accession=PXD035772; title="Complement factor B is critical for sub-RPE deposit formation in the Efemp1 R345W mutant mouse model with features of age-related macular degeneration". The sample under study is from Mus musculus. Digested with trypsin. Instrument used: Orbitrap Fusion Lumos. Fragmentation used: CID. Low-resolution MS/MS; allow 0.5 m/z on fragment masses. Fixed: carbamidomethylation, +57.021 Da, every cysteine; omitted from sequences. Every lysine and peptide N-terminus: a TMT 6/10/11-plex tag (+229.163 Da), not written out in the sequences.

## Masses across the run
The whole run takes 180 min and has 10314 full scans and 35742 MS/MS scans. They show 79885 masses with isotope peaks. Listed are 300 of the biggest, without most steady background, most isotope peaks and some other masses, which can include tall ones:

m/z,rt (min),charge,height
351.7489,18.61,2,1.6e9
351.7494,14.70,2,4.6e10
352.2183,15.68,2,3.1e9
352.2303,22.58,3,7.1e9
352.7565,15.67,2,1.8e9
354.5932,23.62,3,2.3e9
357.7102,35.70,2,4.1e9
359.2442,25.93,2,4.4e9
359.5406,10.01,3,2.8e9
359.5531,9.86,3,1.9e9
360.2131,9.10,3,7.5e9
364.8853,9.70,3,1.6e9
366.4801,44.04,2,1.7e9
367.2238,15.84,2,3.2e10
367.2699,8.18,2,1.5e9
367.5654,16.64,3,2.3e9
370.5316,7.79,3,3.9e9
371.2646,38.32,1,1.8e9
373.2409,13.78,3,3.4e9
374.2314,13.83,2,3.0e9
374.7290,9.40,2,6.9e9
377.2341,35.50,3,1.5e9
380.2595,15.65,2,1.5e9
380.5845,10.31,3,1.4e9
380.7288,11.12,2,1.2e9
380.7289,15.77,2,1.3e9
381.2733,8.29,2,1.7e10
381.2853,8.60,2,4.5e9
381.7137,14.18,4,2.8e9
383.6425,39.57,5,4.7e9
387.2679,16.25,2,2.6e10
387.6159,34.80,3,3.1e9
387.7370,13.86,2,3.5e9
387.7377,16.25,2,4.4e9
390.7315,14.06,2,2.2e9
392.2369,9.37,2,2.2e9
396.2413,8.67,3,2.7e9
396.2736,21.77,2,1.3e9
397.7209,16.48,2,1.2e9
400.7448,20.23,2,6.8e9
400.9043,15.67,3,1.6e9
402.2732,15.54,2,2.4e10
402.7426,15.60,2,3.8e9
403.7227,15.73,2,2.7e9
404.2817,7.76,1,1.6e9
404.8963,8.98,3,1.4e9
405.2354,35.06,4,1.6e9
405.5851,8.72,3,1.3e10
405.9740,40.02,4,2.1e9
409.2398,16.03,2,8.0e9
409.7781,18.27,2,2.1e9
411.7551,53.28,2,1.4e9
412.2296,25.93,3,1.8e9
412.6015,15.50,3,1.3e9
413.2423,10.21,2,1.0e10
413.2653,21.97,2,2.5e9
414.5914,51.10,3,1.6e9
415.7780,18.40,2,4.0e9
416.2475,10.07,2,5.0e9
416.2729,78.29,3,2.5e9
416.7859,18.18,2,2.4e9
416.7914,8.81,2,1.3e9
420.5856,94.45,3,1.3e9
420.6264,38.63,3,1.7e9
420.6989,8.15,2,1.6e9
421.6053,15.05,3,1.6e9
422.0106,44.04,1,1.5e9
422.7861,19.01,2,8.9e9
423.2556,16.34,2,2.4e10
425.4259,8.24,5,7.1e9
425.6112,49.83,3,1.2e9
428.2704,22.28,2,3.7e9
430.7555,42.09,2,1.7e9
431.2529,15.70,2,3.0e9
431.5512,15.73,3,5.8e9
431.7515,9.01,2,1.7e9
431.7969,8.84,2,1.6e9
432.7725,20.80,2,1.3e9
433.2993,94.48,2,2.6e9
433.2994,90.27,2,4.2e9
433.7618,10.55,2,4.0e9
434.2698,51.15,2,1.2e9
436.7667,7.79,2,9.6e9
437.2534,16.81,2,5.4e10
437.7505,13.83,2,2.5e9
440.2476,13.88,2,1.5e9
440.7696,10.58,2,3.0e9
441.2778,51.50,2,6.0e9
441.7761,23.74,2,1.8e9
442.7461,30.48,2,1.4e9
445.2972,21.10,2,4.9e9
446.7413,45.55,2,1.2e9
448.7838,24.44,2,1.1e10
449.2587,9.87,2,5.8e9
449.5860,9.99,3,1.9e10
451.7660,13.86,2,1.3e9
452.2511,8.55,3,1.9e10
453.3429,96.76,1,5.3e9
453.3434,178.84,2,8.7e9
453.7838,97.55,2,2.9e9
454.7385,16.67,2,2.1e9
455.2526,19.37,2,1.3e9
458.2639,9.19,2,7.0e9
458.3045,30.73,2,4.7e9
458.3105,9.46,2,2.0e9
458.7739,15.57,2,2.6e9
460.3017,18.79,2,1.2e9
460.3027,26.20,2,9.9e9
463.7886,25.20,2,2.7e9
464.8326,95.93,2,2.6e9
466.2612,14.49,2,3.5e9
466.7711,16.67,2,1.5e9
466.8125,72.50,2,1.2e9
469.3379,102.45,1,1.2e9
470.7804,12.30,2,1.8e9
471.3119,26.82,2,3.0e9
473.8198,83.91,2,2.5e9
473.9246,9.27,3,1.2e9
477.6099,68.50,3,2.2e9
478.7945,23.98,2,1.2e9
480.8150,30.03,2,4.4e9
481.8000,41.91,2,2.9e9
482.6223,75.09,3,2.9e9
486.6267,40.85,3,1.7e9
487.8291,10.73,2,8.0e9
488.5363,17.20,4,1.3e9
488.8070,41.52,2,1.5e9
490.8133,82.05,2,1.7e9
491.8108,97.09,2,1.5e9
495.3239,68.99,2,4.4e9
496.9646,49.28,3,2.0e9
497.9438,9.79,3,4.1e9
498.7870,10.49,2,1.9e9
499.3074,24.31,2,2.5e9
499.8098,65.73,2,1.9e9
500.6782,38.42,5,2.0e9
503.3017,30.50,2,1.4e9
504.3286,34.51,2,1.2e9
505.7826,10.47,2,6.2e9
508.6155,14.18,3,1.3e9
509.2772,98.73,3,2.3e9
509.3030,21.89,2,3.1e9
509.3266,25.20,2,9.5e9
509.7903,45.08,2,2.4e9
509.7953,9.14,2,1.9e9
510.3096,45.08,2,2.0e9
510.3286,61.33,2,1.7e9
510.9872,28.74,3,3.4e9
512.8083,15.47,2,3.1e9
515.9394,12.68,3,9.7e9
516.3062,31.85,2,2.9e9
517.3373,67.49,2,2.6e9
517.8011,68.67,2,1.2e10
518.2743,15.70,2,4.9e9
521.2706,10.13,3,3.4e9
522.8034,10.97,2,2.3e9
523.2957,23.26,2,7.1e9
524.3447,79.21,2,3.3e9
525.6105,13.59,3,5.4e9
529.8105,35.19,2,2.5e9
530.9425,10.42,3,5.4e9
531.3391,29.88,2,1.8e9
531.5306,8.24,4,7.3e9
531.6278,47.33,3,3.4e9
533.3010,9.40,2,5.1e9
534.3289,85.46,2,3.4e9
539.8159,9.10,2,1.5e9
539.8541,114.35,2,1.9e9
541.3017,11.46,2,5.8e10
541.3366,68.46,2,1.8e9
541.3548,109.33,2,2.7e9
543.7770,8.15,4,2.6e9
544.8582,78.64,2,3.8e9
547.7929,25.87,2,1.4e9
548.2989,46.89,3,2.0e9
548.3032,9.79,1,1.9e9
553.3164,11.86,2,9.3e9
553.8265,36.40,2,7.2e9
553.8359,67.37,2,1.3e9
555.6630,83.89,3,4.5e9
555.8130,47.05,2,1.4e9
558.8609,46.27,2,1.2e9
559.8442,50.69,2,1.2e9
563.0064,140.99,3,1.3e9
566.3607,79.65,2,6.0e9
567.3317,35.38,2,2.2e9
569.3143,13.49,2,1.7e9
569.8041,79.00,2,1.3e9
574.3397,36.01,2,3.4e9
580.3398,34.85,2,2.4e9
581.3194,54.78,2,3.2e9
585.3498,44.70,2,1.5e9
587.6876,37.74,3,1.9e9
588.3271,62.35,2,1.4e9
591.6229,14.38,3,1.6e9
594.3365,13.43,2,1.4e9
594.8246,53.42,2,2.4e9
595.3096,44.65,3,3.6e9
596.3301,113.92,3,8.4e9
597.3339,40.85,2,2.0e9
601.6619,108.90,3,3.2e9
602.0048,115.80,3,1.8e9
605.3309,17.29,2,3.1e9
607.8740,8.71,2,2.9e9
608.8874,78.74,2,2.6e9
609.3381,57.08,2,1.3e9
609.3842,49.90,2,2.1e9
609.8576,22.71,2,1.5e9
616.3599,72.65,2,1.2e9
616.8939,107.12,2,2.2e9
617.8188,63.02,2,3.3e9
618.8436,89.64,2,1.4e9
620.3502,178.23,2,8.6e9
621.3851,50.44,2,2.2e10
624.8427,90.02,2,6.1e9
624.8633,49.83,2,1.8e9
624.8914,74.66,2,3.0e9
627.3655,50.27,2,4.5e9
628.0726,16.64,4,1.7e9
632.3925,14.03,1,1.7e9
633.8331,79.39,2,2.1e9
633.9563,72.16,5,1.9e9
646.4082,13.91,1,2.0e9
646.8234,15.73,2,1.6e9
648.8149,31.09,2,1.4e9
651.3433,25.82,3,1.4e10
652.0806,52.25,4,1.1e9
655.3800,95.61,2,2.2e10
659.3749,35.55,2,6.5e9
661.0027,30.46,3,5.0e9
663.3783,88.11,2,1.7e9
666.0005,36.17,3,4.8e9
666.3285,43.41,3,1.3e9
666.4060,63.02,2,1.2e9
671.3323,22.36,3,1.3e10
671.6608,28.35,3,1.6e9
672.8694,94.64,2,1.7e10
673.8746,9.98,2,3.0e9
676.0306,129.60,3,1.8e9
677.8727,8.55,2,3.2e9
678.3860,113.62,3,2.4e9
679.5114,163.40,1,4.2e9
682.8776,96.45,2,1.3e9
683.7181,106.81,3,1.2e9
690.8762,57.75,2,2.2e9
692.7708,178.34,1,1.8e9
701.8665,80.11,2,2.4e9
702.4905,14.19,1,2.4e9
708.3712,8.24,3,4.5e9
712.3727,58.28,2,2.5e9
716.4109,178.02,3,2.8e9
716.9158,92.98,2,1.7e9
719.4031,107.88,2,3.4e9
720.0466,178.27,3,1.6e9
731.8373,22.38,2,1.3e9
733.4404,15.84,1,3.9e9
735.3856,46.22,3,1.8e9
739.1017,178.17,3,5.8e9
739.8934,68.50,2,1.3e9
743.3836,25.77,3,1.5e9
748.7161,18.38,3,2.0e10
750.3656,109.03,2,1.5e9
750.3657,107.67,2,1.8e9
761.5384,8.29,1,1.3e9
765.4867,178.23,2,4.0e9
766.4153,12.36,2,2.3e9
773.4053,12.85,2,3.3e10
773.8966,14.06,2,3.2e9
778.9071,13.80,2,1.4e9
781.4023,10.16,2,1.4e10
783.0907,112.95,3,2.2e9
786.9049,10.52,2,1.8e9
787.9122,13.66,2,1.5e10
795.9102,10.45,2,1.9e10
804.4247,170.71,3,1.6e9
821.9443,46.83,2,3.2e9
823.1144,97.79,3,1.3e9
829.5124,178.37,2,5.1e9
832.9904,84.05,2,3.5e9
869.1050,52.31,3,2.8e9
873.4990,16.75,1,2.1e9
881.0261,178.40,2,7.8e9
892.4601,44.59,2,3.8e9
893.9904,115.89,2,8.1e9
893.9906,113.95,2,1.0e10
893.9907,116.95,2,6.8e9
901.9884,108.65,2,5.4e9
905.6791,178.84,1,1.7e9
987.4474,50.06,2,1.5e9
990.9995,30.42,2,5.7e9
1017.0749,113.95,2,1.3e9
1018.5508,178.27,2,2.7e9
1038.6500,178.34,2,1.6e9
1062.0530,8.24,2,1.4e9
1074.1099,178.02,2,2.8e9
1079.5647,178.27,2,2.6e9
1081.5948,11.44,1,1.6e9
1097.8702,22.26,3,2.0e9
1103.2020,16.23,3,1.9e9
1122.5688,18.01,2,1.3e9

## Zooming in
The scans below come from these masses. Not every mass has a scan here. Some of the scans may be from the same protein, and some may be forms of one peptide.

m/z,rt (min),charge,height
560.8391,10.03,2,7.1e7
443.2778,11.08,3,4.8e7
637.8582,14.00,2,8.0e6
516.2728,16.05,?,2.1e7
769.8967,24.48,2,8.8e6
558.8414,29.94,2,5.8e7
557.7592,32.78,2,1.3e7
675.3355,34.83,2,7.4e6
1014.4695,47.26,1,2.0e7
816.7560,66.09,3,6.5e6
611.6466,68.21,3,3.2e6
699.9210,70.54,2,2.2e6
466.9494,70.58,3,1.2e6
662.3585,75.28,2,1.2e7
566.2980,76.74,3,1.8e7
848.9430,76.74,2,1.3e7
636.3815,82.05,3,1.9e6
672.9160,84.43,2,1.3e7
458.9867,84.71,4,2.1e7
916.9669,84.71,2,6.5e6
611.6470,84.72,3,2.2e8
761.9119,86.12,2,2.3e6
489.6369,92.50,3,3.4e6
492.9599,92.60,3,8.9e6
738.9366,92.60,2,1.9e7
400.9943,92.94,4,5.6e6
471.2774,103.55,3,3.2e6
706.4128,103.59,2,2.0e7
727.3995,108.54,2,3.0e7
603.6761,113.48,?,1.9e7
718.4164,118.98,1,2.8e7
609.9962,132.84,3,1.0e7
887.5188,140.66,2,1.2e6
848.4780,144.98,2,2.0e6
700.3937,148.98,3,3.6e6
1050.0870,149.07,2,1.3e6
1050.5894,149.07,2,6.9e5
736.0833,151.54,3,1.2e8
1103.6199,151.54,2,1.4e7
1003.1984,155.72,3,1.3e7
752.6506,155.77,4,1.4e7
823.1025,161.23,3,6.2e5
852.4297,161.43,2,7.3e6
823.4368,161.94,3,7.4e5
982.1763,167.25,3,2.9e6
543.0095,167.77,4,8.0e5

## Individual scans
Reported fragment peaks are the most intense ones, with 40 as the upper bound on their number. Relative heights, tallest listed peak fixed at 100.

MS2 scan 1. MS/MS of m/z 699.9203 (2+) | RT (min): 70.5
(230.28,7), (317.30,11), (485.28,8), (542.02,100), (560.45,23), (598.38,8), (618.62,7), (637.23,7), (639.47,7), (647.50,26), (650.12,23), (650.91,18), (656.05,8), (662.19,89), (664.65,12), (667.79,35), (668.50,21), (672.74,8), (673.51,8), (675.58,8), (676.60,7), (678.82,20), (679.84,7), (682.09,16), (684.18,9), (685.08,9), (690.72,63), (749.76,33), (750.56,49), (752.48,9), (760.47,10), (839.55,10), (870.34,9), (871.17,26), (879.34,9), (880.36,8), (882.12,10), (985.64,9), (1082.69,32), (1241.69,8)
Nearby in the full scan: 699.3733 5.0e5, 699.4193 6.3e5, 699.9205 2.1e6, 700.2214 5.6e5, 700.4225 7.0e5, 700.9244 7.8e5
Call: SPPQISPSK
Confidence: 95%
Lower-ranked matches: none found
Source protein: BCAS3 microtubule associated cell migration factor (Bcas3, B1AR74)
Assignments: b1 317.30, y8²⁺ 542.02, y3 560.45, b4 639.47, y4 647.50, p-H2O²⁺ 690.72, b5 752.48, y5 760.47, b6 839.55, y7 985.64, y8 1082.69

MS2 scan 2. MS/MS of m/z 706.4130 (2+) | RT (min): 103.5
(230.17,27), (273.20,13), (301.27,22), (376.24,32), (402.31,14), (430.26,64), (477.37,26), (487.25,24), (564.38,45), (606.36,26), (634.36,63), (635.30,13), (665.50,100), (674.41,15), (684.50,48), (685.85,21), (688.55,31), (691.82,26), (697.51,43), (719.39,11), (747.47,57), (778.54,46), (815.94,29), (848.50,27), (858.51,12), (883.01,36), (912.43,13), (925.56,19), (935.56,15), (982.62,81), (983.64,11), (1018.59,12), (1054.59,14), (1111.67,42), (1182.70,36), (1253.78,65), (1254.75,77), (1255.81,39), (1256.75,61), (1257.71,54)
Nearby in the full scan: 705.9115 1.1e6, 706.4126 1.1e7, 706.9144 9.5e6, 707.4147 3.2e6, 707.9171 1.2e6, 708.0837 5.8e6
Call: AEGFITSTK
Confidence: 99%
Lower-ranked matches: none found
Source protein: Inactive carboxypeptidase-like protein X2 (Cpxm2, Q9D2L5)
Assignments: a1 273.20, b1 301.27, y1 376.24, a2 402.31, b2 430.26, y2 477.37, b3 487.25, y3 564.38, a4 606.36, b4 634.36, b4 13C 635.30, y4 665.50, p-H2O²⁺ 697.51, b5 747.47, y5 778.54, b6 848.50, y6 925.56, b7 935.56, y7 982.62, y7 13C 983.64, b8-H2O 1018.59, y8 1111.67

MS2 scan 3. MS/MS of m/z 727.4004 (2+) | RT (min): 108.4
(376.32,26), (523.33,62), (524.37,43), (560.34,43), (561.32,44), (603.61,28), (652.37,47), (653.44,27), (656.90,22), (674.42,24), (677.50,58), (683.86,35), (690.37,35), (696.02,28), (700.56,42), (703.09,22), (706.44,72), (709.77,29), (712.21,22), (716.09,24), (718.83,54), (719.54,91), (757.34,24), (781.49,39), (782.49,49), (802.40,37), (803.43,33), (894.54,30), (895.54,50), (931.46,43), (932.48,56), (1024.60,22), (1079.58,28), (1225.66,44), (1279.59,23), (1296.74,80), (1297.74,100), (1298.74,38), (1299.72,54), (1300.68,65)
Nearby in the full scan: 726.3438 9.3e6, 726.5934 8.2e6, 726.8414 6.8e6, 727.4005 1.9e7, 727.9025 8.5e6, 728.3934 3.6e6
Call: SNELEEFK
Confidence: 99%
Lower-ranked matches: none found
Source protein: Band 4.1-like protein 5 (Epb41l5, Q8BGS1)
Assignments: y1 376.32, y2 523.33, b3 560.34, y3 652.37, y4 781.49, b5 802.40, y5 894.54, b6 931.46

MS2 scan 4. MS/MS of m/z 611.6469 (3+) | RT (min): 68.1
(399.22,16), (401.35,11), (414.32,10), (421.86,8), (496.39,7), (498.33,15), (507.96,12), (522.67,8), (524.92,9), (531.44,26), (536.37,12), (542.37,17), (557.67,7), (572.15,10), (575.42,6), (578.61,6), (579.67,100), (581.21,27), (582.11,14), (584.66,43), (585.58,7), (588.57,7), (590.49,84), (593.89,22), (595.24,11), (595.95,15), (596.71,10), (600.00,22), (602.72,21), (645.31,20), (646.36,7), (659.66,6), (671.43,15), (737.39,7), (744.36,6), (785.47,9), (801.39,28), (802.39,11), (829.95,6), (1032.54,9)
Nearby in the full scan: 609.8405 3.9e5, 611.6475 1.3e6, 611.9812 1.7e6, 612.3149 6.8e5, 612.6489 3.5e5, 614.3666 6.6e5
Call: LAQENGW[Trp->Kynurenin]GVM[Oxidation]VSHR
Confidence: 90%
Lower-ranked matches: none found
Source protein: Gamma-enolase (Eno2, P17183)
Assignments: y3 399.22, y7²⁺ 401.35, b2 414.32, b6²⁺ 421.86, y8²⁺ 496.39, y4 498.33, b7-H2O²⁺ 507.96, y9²⁺ 524.92, b8-H2O²⁺ 536.37, b3 542.37, y5 645.31, b4 671.43, y6 744.36, b5 785.47, y7 801.39, y7 13C 802.39, b13²⁺ 829.95, b7 1032.54

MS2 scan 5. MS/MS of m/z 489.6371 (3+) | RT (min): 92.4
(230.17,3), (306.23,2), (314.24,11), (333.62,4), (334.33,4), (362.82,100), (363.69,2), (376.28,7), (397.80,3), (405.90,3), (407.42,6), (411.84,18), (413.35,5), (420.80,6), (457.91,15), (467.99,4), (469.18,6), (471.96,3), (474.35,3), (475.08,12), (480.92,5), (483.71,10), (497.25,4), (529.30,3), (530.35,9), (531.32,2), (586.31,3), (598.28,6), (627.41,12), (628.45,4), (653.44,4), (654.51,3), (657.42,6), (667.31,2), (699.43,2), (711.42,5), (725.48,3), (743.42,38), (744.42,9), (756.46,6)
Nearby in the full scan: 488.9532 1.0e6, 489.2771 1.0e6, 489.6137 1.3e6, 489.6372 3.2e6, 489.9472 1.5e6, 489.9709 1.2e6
Call: LVAETPPPGK
Confidence: 98%
Lower-ranked matches: none found
Source protein: Inactive carboxypeptidase-like protein X2 (Cpxm2, Q9D2L5)
Assignments: y4²⁺ 314.24, y5²⁺ 362.82, y1 376.28, b6-H2O²⁺ 411.84, y6²⁺ 413.35, p-H2O³⁺ 483.71, y3 530.35, y3 13C 531.32, y4 627.41, y4 13C 628.45, b5 743.42, b5 13C 744.42

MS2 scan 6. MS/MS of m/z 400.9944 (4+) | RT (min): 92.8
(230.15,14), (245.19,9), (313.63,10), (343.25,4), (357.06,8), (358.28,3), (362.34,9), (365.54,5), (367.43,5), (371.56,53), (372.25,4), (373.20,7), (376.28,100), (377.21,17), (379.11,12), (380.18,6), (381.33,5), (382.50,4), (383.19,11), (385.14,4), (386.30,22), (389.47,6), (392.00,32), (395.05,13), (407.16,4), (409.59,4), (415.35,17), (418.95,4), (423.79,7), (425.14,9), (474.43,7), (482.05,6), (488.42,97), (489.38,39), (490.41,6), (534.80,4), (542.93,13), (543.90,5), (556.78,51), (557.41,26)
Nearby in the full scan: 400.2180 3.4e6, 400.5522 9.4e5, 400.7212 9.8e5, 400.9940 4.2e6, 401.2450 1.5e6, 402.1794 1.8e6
Call: REAFLEHLK
Confidence: 98%
Lower-ranked matches: none found
Source protein: Sickle tail protein (Skt, A2AQ25)
Assignments: y2²⁺ 245.19, b7³⁺ 371.56, y1 376.28, y1 13C 377.21, b1 386.30, b5²⁺ 423.79, b6²⁺ 488.42, b7²⁺ 556.78

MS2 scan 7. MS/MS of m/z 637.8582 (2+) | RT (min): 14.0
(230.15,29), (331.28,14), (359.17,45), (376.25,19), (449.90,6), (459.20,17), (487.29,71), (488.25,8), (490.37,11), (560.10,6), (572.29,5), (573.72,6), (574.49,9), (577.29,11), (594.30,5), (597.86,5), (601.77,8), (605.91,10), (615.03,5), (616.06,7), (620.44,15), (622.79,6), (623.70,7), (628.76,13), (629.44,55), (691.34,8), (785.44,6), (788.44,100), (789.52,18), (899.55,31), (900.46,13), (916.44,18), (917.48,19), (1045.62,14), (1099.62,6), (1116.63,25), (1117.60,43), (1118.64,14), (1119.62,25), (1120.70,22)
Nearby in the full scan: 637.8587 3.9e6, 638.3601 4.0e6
Call: EQPNSNK
Confidence: 99%
Lower-ranked matches: none found
Source protein: BCAS3 microtubule associated cell migration factor (Bcas3, B1AR74)
Assignments: a1 331.28, b1 359.17, y1 376.25, y6-H2O²⁺ 449.90, a2 or y6²⁺ 459.20, b2 487.29, b2 13C 488.25, y2 490.37, y3 577.29, p-H2O²⁺ 628.76, y4 691.34, b5 785.44, y5 788.44, y5 13C 789.52, b6 899.55, b6 13C 900.46, y6 916.44

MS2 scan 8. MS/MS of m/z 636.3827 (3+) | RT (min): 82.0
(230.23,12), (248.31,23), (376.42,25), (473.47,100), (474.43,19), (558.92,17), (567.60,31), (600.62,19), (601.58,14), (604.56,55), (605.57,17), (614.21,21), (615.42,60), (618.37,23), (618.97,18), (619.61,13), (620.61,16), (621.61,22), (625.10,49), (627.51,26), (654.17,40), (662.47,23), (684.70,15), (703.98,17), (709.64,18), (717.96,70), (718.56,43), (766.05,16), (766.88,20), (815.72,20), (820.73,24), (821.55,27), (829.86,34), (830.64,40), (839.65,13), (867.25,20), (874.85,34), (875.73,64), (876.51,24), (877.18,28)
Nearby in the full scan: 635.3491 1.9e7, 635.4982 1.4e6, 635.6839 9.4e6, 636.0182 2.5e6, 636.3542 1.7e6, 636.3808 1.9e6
Call: KLTGGSNW[Trp->Kynurenin]QPK
Confidence: 90%
Lower-ranked matches: none found
Source protein: Phosphatidylinositol-binding clathrin assembly protein (Picalm, Q7M6Y3)
Assignments: y1 376.42, y2 473.47, y2 13C 474.43, b7²⁺ 558.92, y9²⁺ 604.56, b8²⁺ 654.17, b9²⁺ 717.96, b10²⁺ 766.88

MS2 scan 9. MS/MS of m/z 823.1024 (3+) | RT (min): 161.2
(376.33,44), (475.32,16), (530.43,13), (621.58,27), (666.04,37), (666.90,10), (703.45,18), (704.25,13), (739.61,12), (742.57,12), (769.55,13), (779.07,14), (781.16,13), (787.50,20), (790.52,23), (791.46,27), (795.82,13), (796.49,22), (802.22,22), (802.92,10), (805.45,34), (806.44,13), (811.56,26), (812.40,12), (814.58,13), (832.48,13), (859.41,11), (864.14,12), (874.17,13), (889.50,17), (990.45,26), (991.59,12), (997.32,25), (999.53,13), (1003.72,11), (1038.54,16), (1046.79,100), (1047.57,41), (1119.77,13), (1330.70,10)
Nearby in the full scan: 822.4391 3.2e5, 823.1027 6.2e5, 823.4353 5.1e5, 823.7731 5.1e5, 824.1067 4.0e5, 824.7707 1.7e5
Call: TECAVVLGSLAM[Oxidation]GTENNVK
Confidence: 90%
Lower-ranked matches: none found
Source protein: Armadillo repeat-containing protein 8 (Armc8, Q9DBR3)
Assignments: y1 376.33, y2 475.32, b8²⁺ 530.43, b10-H2O²⁺ 621.58, b11²⁺ 666.04, y4 703.45, b12²⁺ 739.61, y13-H2O²⁺ 781.16, y5-H2O 814.58, y5 832.48, b15-H2O²⁺ 874.17, b6 889.50, y7 990.45, y7 13C 991.59, b17²⁺ 997.32, b18²⁺ 1046.79, b11 1330.70

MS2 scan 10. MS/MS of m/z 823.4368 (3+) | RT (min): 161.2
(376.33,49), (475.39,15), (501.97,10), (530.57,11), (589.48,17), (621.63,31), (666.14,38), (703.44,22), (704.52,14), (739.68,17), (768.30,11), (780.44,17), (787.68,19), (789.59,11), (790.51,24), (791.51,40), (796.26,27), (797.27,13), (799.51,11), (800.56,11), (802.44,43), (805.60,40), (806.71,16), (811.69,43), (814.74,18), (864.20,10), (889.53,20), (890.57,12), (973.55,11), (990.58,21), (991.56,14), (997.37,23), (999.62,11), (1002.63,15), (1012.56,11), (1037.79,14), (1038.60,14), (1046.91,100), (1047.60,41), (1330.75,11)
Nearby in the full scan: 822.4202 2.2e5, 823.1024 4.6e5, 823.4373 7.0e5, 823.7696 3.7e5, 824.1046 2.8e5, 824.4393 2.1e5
Call: TECAVVLGSLAM[Oxidation]GTENNVK as its M+1 isotope
Confidence: 98%
Lower-ranked matches: none found
Source protein: Armadillo repeat-containing protein 8 (Armc8, Q9DBR3)
Assignments: y1 376.33, y2 475.39, b7²⁺ 501.97, b8²⁺ 530.57, y3 589.48, b10-H2O²⁺ 621.63, b11²⁺ 666.14, y4 703.44, b12²⁺ 739.68, b13²⁺ 768.30, b6 889.53, b6 13C 890.57, y7-NH3 973.55, y7 990.58, y7 13C 991.56, b17²⁺ 997.37, b7 1002.63, b18-H2O²⁺ 1037.79, b18²⁺ 1046.91, b11 1330.75

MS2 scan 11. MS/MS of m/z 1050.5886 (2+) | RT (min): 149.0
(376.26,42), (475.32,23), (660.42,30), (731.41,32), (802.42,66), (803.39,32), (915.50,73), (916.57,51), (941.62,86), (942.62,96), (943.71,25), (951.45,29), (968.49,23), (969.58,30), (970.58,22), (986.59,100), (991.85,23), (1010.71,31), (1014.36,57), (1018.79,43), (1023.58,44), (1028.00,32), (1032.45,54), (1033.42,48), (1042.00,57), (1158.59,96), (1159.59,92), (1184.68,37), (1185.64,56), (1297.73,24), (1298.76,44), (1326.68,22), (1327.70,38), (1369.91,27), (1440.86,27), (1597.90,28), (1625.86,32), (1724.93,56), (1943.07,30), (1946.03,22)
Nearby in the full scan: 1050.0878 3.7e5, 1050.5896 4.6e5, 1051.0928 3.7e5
Call: CLNNAIEN[Deamidated]PALNAVK
Confidence: 80%
Lower-ranked matches: CLNNAIENPALNAVK as its M+1 isotope (prob. 10%)
The 1 Da shift has two readings: isotope or deamidation.
Source protein: Band 4.1-like protein 5 (Epb41l5, Q8BGS1)
Assignments, taking the likeliest candidate: y1 376.26, y2 or a2 475.32, y4 660.42, b4 731.41, b5 802.42, b5 13C 803.39, b6 915.50, b6 13C 916.57, y7 941.62, p-H2O²⁺ 1042.00, y9 1185.64, y10 1298.76, b10 1327.70, y11 1369.91, b11 1440.86, y13 1597.90, b13 1625.86, b14 1724.93

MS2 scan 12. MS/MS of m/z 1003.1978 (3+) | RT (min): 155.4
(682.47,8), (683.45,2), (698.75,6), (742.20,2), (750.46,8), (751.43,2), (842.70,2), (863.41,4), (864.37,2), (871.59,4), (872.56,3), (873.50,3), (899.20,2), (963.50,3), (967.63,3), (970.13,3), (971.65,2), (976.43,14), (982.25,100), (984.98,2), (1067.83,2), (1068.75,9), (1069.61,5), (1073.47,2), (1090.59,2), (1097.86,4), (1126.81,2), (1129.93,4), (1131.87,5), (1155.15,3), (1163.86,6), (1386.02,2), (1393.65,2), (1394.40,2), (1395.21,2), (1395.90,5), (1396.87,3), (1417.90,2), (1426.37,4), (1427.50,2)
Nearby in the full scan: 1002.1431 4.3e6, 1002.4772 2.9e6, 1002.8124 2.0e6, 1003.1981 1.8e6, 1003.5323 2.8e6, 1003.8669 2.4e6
Call: FEEDIINSM[Oxidation]SNSPATSKPPVTLR
Confidence: 90%
Lower-ranked matches: none found
Source protein: Poly(rC)-binding protein 3 (Pcbp3, P57722)
Assignments: y6 682.47, y6 13C 683.45, y11²⁺ 698.75, b4 750.46, b4 13C 751.43, y14²⁺ 842.70, b5 863.41, b5 13C 864.37, b6 976.43, b7 1090.59, y19²⁺ 1129.93, b17²⁺ 1163.86, b10-H2O 1393.65, y11 1395.90, y11 13C 1396.87

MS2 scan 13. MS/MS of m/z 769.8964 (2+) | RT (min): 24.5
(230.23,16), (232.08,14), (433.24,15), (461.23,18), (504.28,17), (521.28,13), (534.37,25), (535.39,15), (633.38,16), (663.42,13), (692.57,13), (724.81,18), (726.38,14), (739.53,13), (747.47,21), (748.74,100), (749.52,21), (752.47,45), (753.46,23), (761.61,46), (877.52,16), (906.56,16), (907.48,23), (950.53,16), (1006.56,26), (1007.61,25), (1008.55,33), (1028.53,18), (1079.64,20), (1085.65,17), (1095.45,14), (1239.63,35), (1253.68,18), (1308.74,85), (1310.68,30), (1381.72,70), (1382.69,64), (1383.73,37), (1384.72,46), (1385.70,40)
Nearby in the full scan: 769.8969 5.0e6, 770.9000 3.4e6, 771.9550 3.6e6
Call: ACATGGEETGK
Confidence: 90%
Lower-ranked matches: none found
Source protein: Retinitis pigmentosa 1-like 1 protein (Rp1l1, Q8CGM2)
Assignments: a2 or y2 433.24, b2 461.23, a3 or y8²⁺ 504.28, y3 534.37, b4 633.38, y4 663.42, b6 747.47, y7 906.56

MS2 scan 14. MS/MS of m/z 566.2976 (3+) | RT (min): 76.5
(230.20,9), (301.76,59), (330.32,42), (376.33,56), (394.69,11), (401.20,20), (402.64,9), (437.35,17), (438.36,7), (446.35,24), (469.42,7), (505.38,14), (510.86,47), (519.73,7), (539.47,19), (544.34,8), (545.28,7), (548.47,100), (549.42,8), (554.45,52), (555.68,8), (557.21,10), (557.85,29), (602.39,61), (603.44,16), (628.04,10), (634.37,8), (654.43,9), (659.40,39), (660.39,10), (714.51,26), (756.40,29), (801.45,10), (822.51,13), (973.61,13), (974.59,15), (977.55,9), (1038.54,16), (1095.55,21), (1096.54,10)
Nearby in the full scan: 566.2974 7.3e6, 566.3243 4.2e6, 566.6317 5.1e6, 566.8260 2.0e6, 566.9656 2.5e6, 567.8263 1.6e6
Call: DAFASTSEGPEK
Confidence: 99%
Lower-ranked matches: none found
Source protein: Soluble lamin-associated protein of 75 kDa (Fam169a, Q5XG69)
Assignments: y3²⁺ 301.76, y4²⁺ 330.32, y1 376.33, y5²⁺ 394.69, b7-H2O²⁺ 446.35, y2 505.38, b8-H2O²⁺ 510.86, b8²⁺ 519.73, b9-H2O²⁺ 539.47, b9²⁺ 548.47, y3 602.39, y3 13C 603.44, b4 634.37, y4 659.40, y4 13C 660.39, b6 822.51, b8 1038.54, b9 1095.55, b9 13C 1096.54

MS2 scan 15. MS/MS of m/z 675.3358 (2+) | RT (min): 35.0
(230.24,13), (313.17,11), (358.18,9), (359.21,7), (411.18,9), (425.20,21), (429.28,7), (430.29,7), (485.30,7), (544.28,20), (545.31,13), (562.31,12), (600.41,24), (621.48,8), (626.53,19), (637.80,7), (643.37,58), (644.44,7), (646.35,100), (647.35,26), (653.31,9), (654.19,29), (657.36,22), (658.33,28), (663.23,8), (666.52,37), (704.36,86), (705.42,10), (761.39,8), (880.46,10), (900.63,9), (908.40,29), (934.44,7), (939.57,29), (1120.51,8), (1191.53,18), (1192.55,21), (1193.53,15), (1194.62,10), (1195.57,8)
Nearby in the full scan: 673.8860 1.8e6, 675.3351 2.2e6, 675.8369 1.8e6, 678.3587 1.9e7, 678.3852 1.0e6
Call: GSAGSDGFP[Oxidation]GPR
Confidence: 35%
Lower-ranked matches: none found
Source protein: Type IV collagen alpha 6 chain (Col4a6, Q9ESQ1), if the peptide is right
Assignments: b4-NH3 485.30, y6 646.35, y6 13C 647.35, p-H2O²⁺ 666.52, b6 704.36, b6 13C 705.42, a8 880.46, b8 908.40

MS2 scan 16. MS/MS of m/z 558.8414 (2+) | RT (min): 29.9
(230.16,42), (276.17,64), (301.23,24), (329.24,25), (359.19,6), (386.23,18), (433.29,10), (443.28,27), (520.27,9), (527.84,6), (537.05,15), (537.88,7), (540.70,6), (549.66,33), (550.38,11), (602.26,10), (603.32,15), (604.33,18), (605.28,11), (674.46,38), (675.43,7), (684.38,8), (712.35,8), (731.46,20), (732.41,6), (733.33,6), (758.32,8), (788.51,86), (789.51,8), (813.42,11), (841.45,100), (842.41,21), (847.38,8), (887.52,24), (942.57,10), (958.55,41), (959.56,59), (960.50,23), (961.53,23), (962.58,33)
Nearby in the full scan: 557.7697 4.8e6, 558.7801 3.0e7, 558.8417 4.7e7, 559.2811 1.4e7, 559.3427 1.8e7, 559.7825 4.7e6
Call: VGGPGSGK
Confidence: 99%
Lower-ranked matches: none found
Source protein: Adenylate kinase isoenzyme 1 (Ak1, Q9R0Y5) (or a close relative)
Assignments: a1 301.23, b1 329.24, y1-NH3 359.19, b2 386.23, y2 433.29, b3 443.28, y3 520.27, p-H2O²⁺ 549.66, y5 674.46, y5 13C 675.43, b6 684.38, y6 731.46, y6 13C 732.41, y7 788.51, y7 13C 789.51

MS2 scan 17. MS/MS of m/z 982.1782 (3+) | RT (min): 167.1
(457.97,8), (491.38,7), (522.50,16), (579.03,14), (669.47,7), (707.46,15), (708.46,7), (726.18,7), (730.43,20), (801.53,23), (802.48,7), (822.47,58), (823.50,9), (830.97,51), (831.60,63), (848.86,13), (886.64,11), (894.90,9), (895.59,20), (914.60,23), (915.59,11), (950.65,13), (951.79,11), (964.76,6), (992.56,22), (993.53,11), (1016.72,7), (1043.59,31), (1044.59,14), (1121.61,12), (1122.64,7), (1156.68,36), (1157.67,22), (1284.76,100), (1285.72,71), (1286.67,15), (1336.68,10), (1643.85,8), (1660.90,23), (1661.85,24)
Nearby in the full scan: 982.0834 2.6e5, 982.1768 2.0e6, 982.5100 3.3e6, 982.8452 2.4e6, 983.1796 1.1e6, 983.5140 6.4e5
Call: TQDGVALEIQPLNSQEGLDSEDK
Confidence: 99%
Lower-ranked matches: none found
Source protein: Plasma membrane calcium-transporting ATPase 4 (Atp2b4, Q6Q477)
Assignments: b7²⁺ 457.97, y2 491.38, b8²⁺ 522.50, b9²⁺ 579.03, y4 707.46, y4 13C 708.46, y11²⁺ 726.18, b5 730.43, b6 801.53, b6 13C 802.48, y5 822.47, y5 13C 823.50, y13²⁺ 830.97, b14²⁺ 848.86, y14²⁺ 894.90, b7 914.60, b7 13C 915.59, y7 992.56, y7 13C 993.53, b8 1043.59, b8 13C 1044.59, y8 1121.61, y8 13C 1122.64, b9 1156.68, b10 1284.76, b10 13C 1285.72, y10 1336.68, y13-NH3 1643.85, y13 1660.90, y13 13C 1661.85

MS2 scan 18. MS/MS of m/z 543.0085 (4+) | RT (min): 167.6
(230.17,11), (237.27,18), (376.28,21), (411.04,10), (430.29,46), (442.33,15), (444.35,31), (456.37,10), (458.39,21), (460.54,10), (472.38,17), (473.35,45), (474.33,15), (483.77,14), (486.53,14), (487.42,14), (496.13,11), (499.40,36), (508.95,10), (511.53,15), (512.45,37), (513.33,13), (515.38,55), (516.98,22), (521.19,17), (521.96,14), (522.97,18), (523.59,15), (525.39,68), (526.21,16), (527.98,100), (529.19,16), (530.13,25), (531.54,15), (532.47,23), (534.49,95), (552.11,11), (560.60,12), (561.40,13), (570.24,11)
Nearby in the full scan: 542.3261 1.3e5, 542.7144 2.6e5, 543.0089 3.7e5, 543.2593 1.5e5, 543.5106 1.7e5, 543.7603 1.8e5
Call: none found

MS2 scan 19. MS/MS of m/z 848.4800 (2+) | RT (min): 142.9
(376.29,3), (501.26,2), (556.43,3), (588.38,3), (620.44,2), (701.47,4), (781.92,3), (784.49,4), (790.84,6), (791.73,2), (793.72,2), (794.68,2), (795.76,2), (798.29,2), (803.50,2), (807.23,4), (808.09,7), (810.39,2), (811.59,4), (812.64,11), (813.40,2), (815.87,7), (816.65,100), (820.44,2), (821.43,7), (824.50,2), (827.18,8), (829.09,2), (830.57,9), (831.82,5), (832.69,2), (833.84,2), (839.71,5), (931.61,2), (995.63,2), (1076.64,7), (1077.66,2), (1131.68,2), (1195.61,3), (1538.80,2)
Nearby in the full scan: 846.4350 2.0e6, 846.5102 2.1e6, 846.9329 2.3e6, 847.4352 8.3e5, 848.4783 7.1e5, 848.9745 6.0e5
Call: SAISLFNNPM[Oxidation]K
Confidence: 40%
Lower-ranked matches: SAISLFNNP[Oxidation]MK (prob. 10%)
The doubt is over which residue is modified.
Source protein: Asporin (Aspn, Q99MQ4), if the peptide is right
Assignments, taking the likeliest candidate: y1 376.29, b3 501.26, b4 588.38, y3 620.44, b5 701.47, a6 820.44, b6-H2O 830.57, p-H2O²⁺ 839.71, y6 995.63, b8 1076.64, b8 13C 1077.66, y8 1195.61

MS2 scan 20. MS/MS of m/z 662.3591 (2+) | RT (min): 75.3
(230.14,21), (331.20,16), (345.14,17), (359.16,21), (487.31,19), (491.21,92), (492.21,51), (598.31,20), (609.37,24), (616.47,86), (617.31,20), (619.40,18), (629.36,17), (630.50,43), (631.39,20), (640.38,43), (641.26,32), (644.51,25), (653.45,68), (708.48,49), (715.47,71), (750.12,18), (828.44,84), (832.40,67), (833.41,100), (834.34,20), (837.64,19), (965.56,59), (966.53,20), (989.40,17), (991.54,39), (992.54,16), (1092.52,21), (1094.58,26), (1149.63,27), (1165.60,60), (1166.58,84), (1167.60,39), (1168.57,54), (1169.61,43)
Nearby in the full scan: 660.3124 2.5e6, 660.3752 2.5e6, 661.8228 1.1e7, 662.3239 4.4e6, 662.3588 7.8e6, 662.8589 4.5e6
Call: EGAEVLYTGR
Confidence: 99%
Lower-ranked matches: none found
Source protein: Glutathione hydrolase 5 proenzyme (Ggt5, Q9Z2A9)
Assignments: a1 331.20, b1 359.16, b3 487.31, b4-H2O 598.31, y5 609.37, b4 616.47, b4 13C 617.31, p-H2O²⁺ 653.45, y6 708.48, b5 715.47, b6 828.44, y7 837.64, y9 965.56, y9 13C 966.53, b7 991.54, b7 13C 992.54, b8 1092.52, b9 1149.63

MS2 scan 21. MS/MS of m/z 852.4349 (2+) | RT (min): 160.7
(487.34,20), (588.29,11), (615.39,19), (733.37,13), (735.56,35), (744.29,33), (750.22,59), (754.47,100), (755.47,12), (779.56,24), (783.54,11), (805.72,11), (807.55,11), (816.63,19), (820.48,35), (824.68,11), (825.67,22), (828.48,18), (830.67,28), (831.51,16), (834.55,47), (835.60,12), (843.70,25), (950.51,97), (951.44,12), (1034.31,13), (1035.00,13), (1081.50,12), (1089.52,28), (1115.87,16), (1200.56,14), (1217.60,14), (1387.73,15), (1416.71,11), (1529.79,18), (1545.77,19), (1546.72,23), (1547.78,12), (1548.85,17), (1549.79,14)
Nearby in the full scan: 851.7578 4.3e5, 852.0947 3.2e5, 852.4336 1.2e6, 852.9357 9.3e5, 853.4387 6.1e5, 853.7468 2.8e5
Call: SGLQGYDMSTFIR
Confidence: 99%
Lower-ranked matches: none found
Source protein: Phosphatidylinositol-binding clathrin assembly protein (Picalm, Q7M6Y3)
Assignments: b3 487.34, b4 615.39, y6 754.47, y6 13C 755.47, p-H2O²⁺ 843.70, b7 950.51, b7 13C 951.44, b8 1081.50, y9 1089.52, y10-NH3 1200.56, y10 1217.60, y12 1387.73, b11 1416.71, b12 1529.79

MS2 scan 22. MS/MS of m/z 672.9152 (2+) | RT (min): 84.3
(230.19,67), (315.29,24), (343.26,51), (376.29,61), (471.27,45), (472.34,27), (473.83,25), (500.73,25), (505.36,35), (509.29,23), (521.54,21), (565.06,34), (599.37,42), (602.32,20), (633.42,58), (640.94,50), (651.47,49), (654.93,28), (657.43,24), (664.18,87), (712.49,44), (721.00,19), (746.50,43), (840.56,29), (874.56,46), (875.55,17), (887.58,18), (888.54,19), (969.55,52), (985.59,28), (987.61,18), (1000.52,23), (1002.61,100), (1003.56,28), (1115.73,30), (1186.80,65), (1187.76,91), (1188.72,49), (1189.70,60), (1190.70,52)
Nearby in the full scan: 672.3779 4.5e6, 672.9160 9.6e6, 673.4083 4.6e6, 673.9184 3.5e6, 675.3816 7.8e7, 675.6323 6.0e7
Call: IQQLQEK
Confidence: 99%
Lower-ranked matches: none found
Source protein: Centrosomal protein of 135 kDa (Cep135, Q6P5D4)
Assignments: a1 315.29, b1 343.26, y1 376.29, b2 471.27, y2 505.36, b3 599.37, y3 633.42, p-H2O²⁺ 664.18, b4 712.49, y4 746.50, b5 840.56, y5 874.56, y5 13C 875.55, b6 969.55, y6-NH3 985.59, y6 1002.61, y6 13C 1003.56

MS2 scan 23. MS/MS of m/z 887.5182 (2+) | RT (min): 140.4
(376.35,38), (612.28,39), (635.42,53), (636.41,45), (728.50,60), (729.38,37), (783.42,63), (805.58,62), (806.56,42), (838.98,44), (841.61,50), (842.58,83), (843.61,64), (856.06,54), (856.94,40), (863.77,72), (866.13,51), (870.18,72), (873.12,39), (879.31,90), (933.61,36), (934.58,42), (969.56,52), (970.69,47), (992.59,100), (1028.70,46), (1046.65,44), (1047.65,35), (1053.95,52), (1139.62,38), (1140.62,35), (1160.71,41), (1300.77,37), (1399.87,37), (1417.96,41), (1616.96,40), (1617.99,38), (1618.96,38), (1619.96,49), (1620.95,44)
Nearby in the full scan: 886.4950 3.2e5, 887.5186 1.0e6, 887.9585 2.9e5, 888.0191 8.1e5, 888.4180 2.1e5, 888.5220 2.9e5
Call: QQELIQGICVK
Confidence: 99%
Lower-ranked matches: none found
Source protein: Sideroflexin-2 (Sfxn2, Q925N2)
Assignments: y1 376.35, y3 635.42, b4 728.50, y5 805.58, b5 841.61, y6 933.61, b6 969.56, y7 1046.65, y7 13C 1047.65, b8 1139.62

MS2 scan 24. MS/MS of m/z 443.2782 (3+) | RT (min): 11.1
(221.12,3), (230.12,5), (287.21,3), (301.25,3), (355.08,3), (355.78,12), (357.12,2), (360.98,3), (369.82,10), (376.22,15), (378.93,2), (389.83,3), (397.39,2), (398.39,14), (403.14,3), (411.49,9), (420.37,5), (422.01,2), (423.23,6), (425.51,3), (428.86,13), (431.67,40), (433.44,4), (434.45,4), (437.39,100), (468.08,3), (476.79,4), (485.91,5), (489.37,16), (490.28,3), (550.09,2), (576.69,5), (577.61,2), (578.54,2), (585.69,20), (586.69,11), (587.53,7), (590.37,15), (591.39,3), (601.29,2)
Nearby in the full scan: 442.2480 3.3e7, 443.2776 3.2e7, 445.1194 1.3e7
Call: RGASHTLK
Confidence: 98%
Lower-ranked matches: none found
Source protein: Leukocyte elastase inhibitor A (Serpinb1a, Q9D154) (or a close relative)
Assignments: b5²⁺ 369.82, y1 376.22, b6-H2O²⁺ 411.49, p-H2O³⁺ 437.39, y2 489.37, y2 13C 490.28, y3 590.37, y3 13C 591.39, b4 601.29

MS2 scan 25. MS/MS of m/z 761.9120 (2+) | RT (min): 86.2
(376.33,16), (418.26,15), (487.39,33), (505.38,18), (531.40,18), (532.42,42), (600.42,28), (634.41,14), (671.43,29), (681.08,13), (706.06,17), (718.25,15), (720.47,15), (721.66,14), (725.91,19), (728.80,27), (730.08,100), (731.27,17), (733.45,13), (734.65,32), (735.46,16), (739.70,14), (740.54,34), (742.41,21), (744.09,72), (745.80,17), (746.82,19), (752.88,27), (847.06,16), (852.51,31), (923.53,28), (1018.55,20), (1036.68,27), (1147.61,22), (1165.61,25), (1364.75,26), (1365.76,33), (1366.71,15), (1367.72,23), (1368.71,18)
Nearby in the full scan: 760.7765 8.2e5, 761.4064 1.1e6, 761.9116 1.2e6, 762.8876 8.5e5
Call: QELASMEEK
Confidence: 99%
Lower-ranked matches: none found
Source protein: Transmembrane and coiled-coil domains protein 2 (Tmcc2, Q80W04) (or a close relative)
Assignments: y1 376.33, b2 487.39, y2 505.38, b3 600.42, y3 634.41, b4 671.43, b5-H2O 740.54, p-H2O²⁺ 752.88, y5 852.51, y6 923.53, b7 1018.55, y7 1036.68, b8 1147.61, y8 1165.61

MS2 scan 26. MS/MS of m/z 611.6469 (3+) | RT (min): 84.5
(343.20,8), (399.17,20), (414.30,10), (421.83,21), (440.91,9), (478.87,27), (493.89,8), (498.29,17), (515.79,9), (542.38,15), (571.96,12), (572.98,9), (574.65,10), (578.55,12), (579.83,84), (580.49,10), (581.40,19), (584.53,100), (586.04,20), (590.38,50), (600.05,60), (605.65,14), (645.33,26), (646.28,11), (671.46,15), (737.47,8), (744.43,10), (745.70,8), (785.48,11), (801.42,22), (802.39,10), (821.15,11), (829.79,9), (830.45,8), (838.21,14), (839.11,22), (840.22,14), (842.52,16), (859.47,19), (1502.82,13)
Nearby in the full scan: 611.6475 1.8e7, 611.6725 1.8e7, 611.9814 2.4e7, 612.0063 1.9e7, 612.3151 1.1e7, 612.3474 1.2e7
Same precursor as scan 4, but 16 min later. Shared peaks include that scan's b5, b6²⁺, b13²⁺, y3, y4, y5, y6 and y7.
Call: LAQENGW[Trp->Kynurenin]GVM[Oxidation]VSHR
Confidence: 90%
Lower-ranked matches: none found
Source protein: Gamma-enolase (Eno2, P17183)
Assignments: b1 343.20, y3 399.17, b2 414.30, b6²⁺ 421.83, y4 498.29, y9-H2O²⁺ 515.79, b3 542.38, b9-H2O²⁺ 586.04, p-H2O³⁺ 605.65, y5 645.33, b4 671.46, y6 744.43, y13²⁺ 745.70, b5 785.48, y7 801.42, y7 13C 802.39, b13-H2O²⁺ 821.15, b13²⁺ 829.79, b6 842.52

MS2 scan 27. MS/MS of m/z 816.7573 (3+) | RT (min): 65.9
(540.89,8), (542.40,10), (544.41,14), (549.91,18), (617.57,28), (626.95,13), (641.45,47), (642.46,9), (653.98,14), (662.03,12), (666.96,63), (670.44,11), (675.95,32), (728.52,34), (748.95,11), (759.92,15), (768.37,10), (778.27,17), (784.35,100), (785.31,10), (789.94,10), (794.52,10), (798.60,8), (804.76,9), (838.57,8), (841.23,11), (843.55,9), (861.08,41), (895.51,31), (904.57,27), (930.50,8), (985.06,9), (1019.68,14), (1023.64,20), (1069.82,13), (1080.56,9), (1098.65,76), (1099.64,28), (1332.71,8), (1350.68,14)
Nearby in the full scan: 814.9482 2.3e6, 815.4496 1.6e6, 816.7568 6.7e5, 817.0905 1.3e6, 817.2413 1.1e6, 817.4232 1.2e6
Call: RSSQPS[Phospho]PTTVPASDSPPAK
Confidence: 80%
Lower-ranked matches: none found
Source protein: MAP7 domain-containing protein 1 (Map7d1, A2AJI0), if the peptide is right
Assignments: y9-H2O²⁺ 540.89, b3-H2O 542.40, y3 544.41, y9²⁺ 549.91, b9-H2O²⁺ 617.57, y4 641.45, y4 13C 642.46, b10-H2O²⁺ 666.96, b4-H2O 670.44, b10²⁺ 675.95, y5 728.52, y13²⁺ 748.95, b12²⁺ 759.92, b5-NH3 768.37, p-H3PO4³⁺ 784.35, b13-H2O²⁺ 794.52, y6 843.55, b14²⁺ 861.08, b15-H2O²⁺ 895.51, b15²⁺ 904.57, y7 930.50, y9 1098.65, y9 13C 1099.64, b10-H2O 1332.71, b10 1350.68

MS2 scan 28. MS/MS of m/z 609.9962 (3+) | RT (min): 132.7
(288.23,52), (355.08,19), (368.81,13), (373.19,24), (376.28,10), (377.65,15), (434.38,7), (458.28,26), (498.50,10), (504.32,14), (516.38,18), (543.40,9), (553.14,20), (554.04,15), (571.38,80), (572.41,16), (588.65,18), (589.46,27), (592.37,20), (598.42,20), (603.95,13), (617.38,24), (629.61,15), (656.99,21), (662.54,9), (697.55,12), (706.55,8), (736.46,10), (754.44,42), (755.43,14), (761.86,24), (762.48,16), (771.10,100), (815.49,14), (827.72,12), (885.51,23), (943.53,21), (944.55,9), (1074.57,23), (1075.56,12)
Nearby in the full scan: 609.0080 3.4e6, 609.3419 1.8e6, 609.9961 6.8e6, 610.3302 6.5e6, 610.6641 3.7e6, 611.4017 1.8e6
Call: NNIPFQMHTVELR
Confidence: 99%
Lower-ranked matches: none found
Source protein: Glutathione S-transferase theta-1 (Gstt1, Q64471)
Assignments: y2 288.23, y6-H2O²⁺ 368.81, y6²⁺ 377.65, y7-H2O²⁺ 434.38, b2 458.28, y4 516.38, a3 543.40, b3 571.38, b3 13C 572.41, y5 617.38, y10²⁺ 629.61, b9²⁺ 656.99, b10-H2O²⁺ 697.55, b10²⁺ 706.55, y6-H2O 736.46, y6 754.44, y6 13C 755.43, b11-H2O²⁺ 761.86, b11²⁺ 771.10, b5 815.49, b12²⁺ 827.72, y7 885.51, b6 943.53, b6 13C 944.55, b7 1074.57, b7 13C 1075.56

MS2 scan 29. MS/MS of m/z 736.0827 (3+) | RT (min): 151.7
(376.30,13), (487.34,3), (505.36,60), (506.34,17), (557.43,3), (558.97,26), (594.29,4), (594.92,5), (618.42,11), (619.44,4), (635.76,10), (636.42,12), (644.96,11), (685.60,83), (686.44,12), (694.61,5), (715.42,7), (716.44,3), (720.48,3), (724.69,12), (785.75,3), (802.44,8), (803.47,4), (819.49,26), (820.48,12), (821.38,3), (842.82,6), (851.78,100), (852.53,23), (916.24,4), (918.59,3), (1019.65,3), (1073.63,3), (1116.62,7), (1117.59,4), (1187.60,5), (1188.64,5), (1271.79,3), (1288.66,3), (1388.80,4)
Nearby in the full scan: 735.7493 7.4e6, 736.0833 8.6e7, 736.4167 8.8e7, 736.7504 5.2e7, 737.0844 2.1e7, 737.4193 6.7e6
Call: TLLGSSDNVATVSNIEK
Confidence: 99%
Lower-ranked matches: none found
Source protein: Soluble lamin-associated protein of 75 kDa (Fam169a, Q5XG69)
Assignments: y1 376.30, y2-H2O 487.34, y2 505.36, y2 13C 506.34, b3 557.43, b9²⁺ 558.97, b10²⁺ 594.29, y3 618.42, y3 13C 619.44, b11-H2O²⁺ 635.76, b11²⁺ 644.96, b12-H2O²⁺ 685.60, b12²⁺ 694.61, y4-NH3 715.42, y4-NH3 13C 716.44, y5-NH3 802.44, y5-NH3 13C 803.47, y5 819.49, y5 13C 820.48, b15²⁺ 851.78, b16²⁺ 916.24, y6 918.59, y7 1019.65, y8-NH3 1073.63, b9 1116.62, b9 13C 1117.59, b10 1187.60, b10 13C 1188.64, b11 1288.66

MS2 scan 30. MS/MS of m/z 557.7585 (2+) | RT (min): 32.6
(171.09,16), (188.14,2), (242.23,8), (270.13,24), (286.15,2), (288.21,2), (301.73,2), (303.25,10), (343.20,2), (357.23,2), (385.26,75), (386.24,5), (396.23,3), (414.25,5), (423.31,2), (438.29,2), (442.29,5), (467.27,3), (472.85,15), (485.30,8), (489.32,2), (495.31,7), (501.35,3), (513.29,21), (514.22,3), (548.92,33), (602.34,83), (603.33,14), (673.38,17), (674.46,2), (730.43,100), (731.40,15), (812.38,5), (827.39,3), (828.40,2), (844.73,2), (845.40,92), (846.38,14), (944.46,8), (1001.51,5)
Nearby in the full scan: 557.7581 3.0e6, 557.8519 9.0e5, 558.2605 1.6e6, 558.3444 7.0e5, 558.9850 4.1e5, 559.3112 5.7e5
Call: no confident match

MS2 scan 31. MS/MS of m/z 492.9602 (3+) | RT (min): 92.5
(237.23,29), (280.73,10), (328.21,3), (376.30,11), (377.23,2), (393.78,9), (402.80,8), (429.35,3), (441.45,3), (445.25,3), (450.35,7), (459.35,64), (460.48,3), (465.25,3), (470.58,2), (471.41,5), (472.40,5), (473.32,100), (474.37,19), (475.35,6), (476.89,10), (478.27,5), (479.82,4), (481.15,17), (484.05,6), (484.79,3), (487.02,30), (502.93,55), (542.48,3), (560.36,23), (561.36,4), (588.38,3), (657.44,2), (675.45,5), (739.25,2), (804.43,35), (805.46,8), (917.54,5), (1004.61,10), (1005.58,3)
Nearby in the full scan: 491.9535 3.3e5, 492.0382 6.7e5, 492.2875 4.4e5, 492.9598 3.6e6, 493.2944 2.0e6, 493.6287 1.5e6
Call: LSTGSELSPK
Confidence: 99%
Lower-ranked matches: none found
Source protein: MAP7 domain-containing protein 1 (Map7d1, A2AJI0)
Assignments: y2²⁺ 237.23, y3²⁺ 280.73, y1 376.30, y1 13C 377.23, b6-H2O²⁺ 393.78, b6²⁺ 402.80, y6²⁺ 445.25, b7-H2O²⁺ 450.35, b7²⁺ 459.35, y2 473.32, y2 13C 474.37, p-H2O³⁺ 487.02, b8²⁺ 502.93, y3 560.36, y3 13C 561.36, b4 588.38, b5-H2O 657.44, b5 675.45, b6 804.43, b6 13C 805.46, b7 917.54, b8 1004.61, b8 13C 1005.58

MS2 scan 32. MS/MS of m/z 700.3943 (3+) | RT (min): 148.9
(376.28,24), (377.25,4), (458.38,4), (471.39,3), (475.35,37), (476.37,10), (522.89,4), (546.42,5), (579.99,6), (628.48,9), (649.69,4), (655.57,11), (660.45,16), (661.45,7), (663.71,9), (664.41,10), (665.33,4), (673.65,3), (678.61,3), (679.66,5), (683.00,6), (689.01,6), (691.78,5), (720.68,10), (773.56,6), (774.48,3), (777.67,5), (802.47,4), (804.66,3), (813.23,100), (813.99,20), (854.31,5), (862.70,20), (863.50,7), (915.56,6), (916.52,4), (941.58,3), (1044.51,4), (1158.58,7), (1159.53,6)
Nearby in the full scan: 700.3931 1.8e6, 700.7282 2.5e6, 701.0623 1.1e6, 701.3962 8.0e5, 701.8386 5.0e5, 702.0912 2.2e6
Call: CLNNAIENPALNAVK
Confidence: 99%
Lower-ranked matches: none found
Source protein: Band 4.1-like protein 5 (Epb41l5, Q8BGS1)
Assignments: y1 376.28, y1 13C 377.25, y7²⁺ 471.39, y2 475.35, y2 13C 476.37, b7²⁺ 522.89, y3 546.42, b8²⁺ 579.99, b9²⁺ 628.48, y4 660.45, y4 13C 661.45, b10²⁺ 663.71, b11²⁺ 720.68, y5 773.56, y5 13C 774.48, b12²⁺ 777.67, b5 802.47, b13²⁺ 813.23, b14²⁺ 862.70, b6 915.56, b6 13C 916.52, y7 941.58, b7 1044.51, b8 1158.58, b8 13C 1159.53

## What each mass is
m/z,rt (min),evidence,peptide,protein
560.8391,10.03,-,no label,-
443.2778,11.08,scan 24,RGASHTLK,Serpinb1a (or a close relative)
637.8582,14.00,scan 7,EQPNSNK,Bcas3
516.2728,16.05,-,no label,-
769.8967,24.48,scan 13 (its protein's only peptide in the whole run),ACATGGEETGK,Rp1l1 (rests on one peptide)
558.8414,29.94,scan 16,VGGPGSGK,Ak1 (or a close relative)
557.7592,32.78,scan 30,no label,-
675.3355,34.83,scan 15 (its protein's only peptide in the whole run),GSAGSDGFP[Oxidation]GPR (only a guess),"Col4a6, if the peptide is right (rests on one peptide)"
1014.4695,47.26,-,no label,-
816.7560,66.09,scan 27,RSSQPS[Phospho]PTTVPASDSPPAK (uncertain),"Map7d1, if the peptide is right"
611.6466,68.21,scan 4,LAQENGW[Trp->Kynurenin]GVM[Oxidation]VSHR,Eno2
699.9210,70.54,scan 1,SPPQISPSK,Bcas3
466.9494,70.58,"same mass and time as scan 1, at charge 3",SPPQISPSK,Bcas3
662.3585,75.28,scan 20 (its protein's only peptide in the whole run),EGAEVLYTGR,Ggt5 (rests on one peptide)
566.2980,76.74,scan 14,DAFASTSEGPEK,Fam169a
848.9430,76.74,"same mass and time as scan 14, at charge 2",DAFASTSEGPEK,Fam169a
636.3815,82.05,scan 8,KLTGGSNW[Trp->Kynurenin]QPK,Picalm
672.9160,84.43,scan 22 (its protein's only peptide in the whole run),IQQLQEK,Cep135 (rests on one peptide)
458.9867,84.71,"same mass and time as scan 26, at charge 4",LAQENGW[Trp->Kynurenin]GVM[Oxidation]VSHR,Eno2
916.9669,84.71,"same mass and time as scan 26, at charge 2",LAQENGW[Trp->Kynurenin]GVM[Oxidation]VSHR,Eno2
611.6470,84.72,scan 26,LAQENGW[Trp->Kynurenin]GVM[Oxidation]VSHR,Eno2
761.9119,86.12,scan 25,QELASMEEK,Tmcc2 (or a close relative)
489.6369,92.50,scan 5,LVAETPPPGK,Cpxm2
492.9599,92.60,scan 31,LSTGSELSPK,Map7d1
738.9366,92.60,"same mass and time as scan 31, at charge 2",LSTGSELSPK,Map7d1
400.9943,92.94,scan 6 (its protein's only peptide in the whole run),REAFLEHLK,Skt (rests on one peptide)
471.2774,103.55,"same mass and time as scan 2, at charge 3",AEGFITSTK,Cpxm2
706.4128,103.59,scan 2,AEGFITSTK,Cpxm2
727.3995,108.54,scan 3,SNELEEFK,Epb41l5
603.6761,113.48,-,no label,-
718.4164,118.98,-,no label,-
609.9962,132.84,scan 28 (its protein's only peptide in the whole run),NNIPFQMHTVELR,Gstt1 (rests on one peptide)
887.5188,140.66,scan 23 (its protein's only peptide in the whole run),QQELIQGICVK,Sfxn2 (rests on one peptide)
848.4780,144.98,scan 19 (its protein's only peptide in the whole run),SAISLFNNPM[Oxidation]K (only a guess),"Aspn, if the peptide is right (rests on one peptide)"
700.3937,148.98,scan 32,CLNNAIENPALNAVK,Epb41l5
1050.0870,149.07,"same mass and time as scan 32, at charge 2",CLNNAIENPALNAVK,Epb41l5
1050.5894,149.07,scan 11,CLNNAIEN[Deamidated]PALNAVK (uncertain),Epb41l5
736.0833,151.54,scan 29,TLLGSSDNVATVSNIEK,Fam169a
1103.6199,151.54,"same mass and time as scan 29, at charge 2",TLLGSSDNVATVSNIEK,Fam169a
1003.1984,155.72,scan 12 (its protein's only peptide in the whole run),FEEDIINSM[Oxidation]SNSPATSKPPVTLR,Pcbp3 (rests on one peptide)
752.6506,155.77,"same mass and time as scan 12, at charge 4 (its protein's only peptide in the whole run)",FEEDIINSM[Oxidation]SNSPATSKPPVTLR,Pcbp3 (rests on one peptide)
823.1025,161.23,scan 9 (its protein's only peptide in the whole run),TECAVVLGSLAM[Oxidation]GTENNVK,Armc8 (rests on one peptide)
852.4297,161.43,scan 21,SGLQGYDMSTFIR,Picalm
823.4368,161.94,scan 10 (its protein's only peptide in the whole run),TECAVVLGSLAM[Oxidation]GTENNVK as its M+1 isotope,Armc8 (rests on one peptide)
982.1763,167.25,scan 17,TQDGVALEIQPLNSQEGLDSEDK,Atp2b4
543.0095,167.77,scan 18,no label,-

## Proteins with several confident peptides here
- Scans 1 and 7: 2 peptides of BCAS3 microtubule associated cell migration factor (Bcas3, B1AR74). These scans cover residues 565-573 and 918-924 of its 943 residues.
- Scans 2 and 5: 2 peptides of Inactive carboxypeptidase-like protein X2 (Cpxm2, Q9D2L5). These scans cover residues 102-111 and 701-709 of its 764 residues.
- Scans 3, 11 and 32: 2 peptides of Band 4.1-like protein 5 (Epb41l5, Q8BGS1). These scans cover residues 488-495 and 542-556 of its 731 residues.
- Scans 8 and 21: 2 peptides of Phosphatidylinositol-binding clathrin assembly protein (Picalm, Q7M6Y3). These scans cover residues 113-125 and 571-581 of its 660 residues.
- Scans 14 and 29: 2 peptides of Soluble lamin-associated protein of 75 kDa (Fam169a, Q5XG69). These scans cover residues 308-319 and 519-535 of its 665 residues.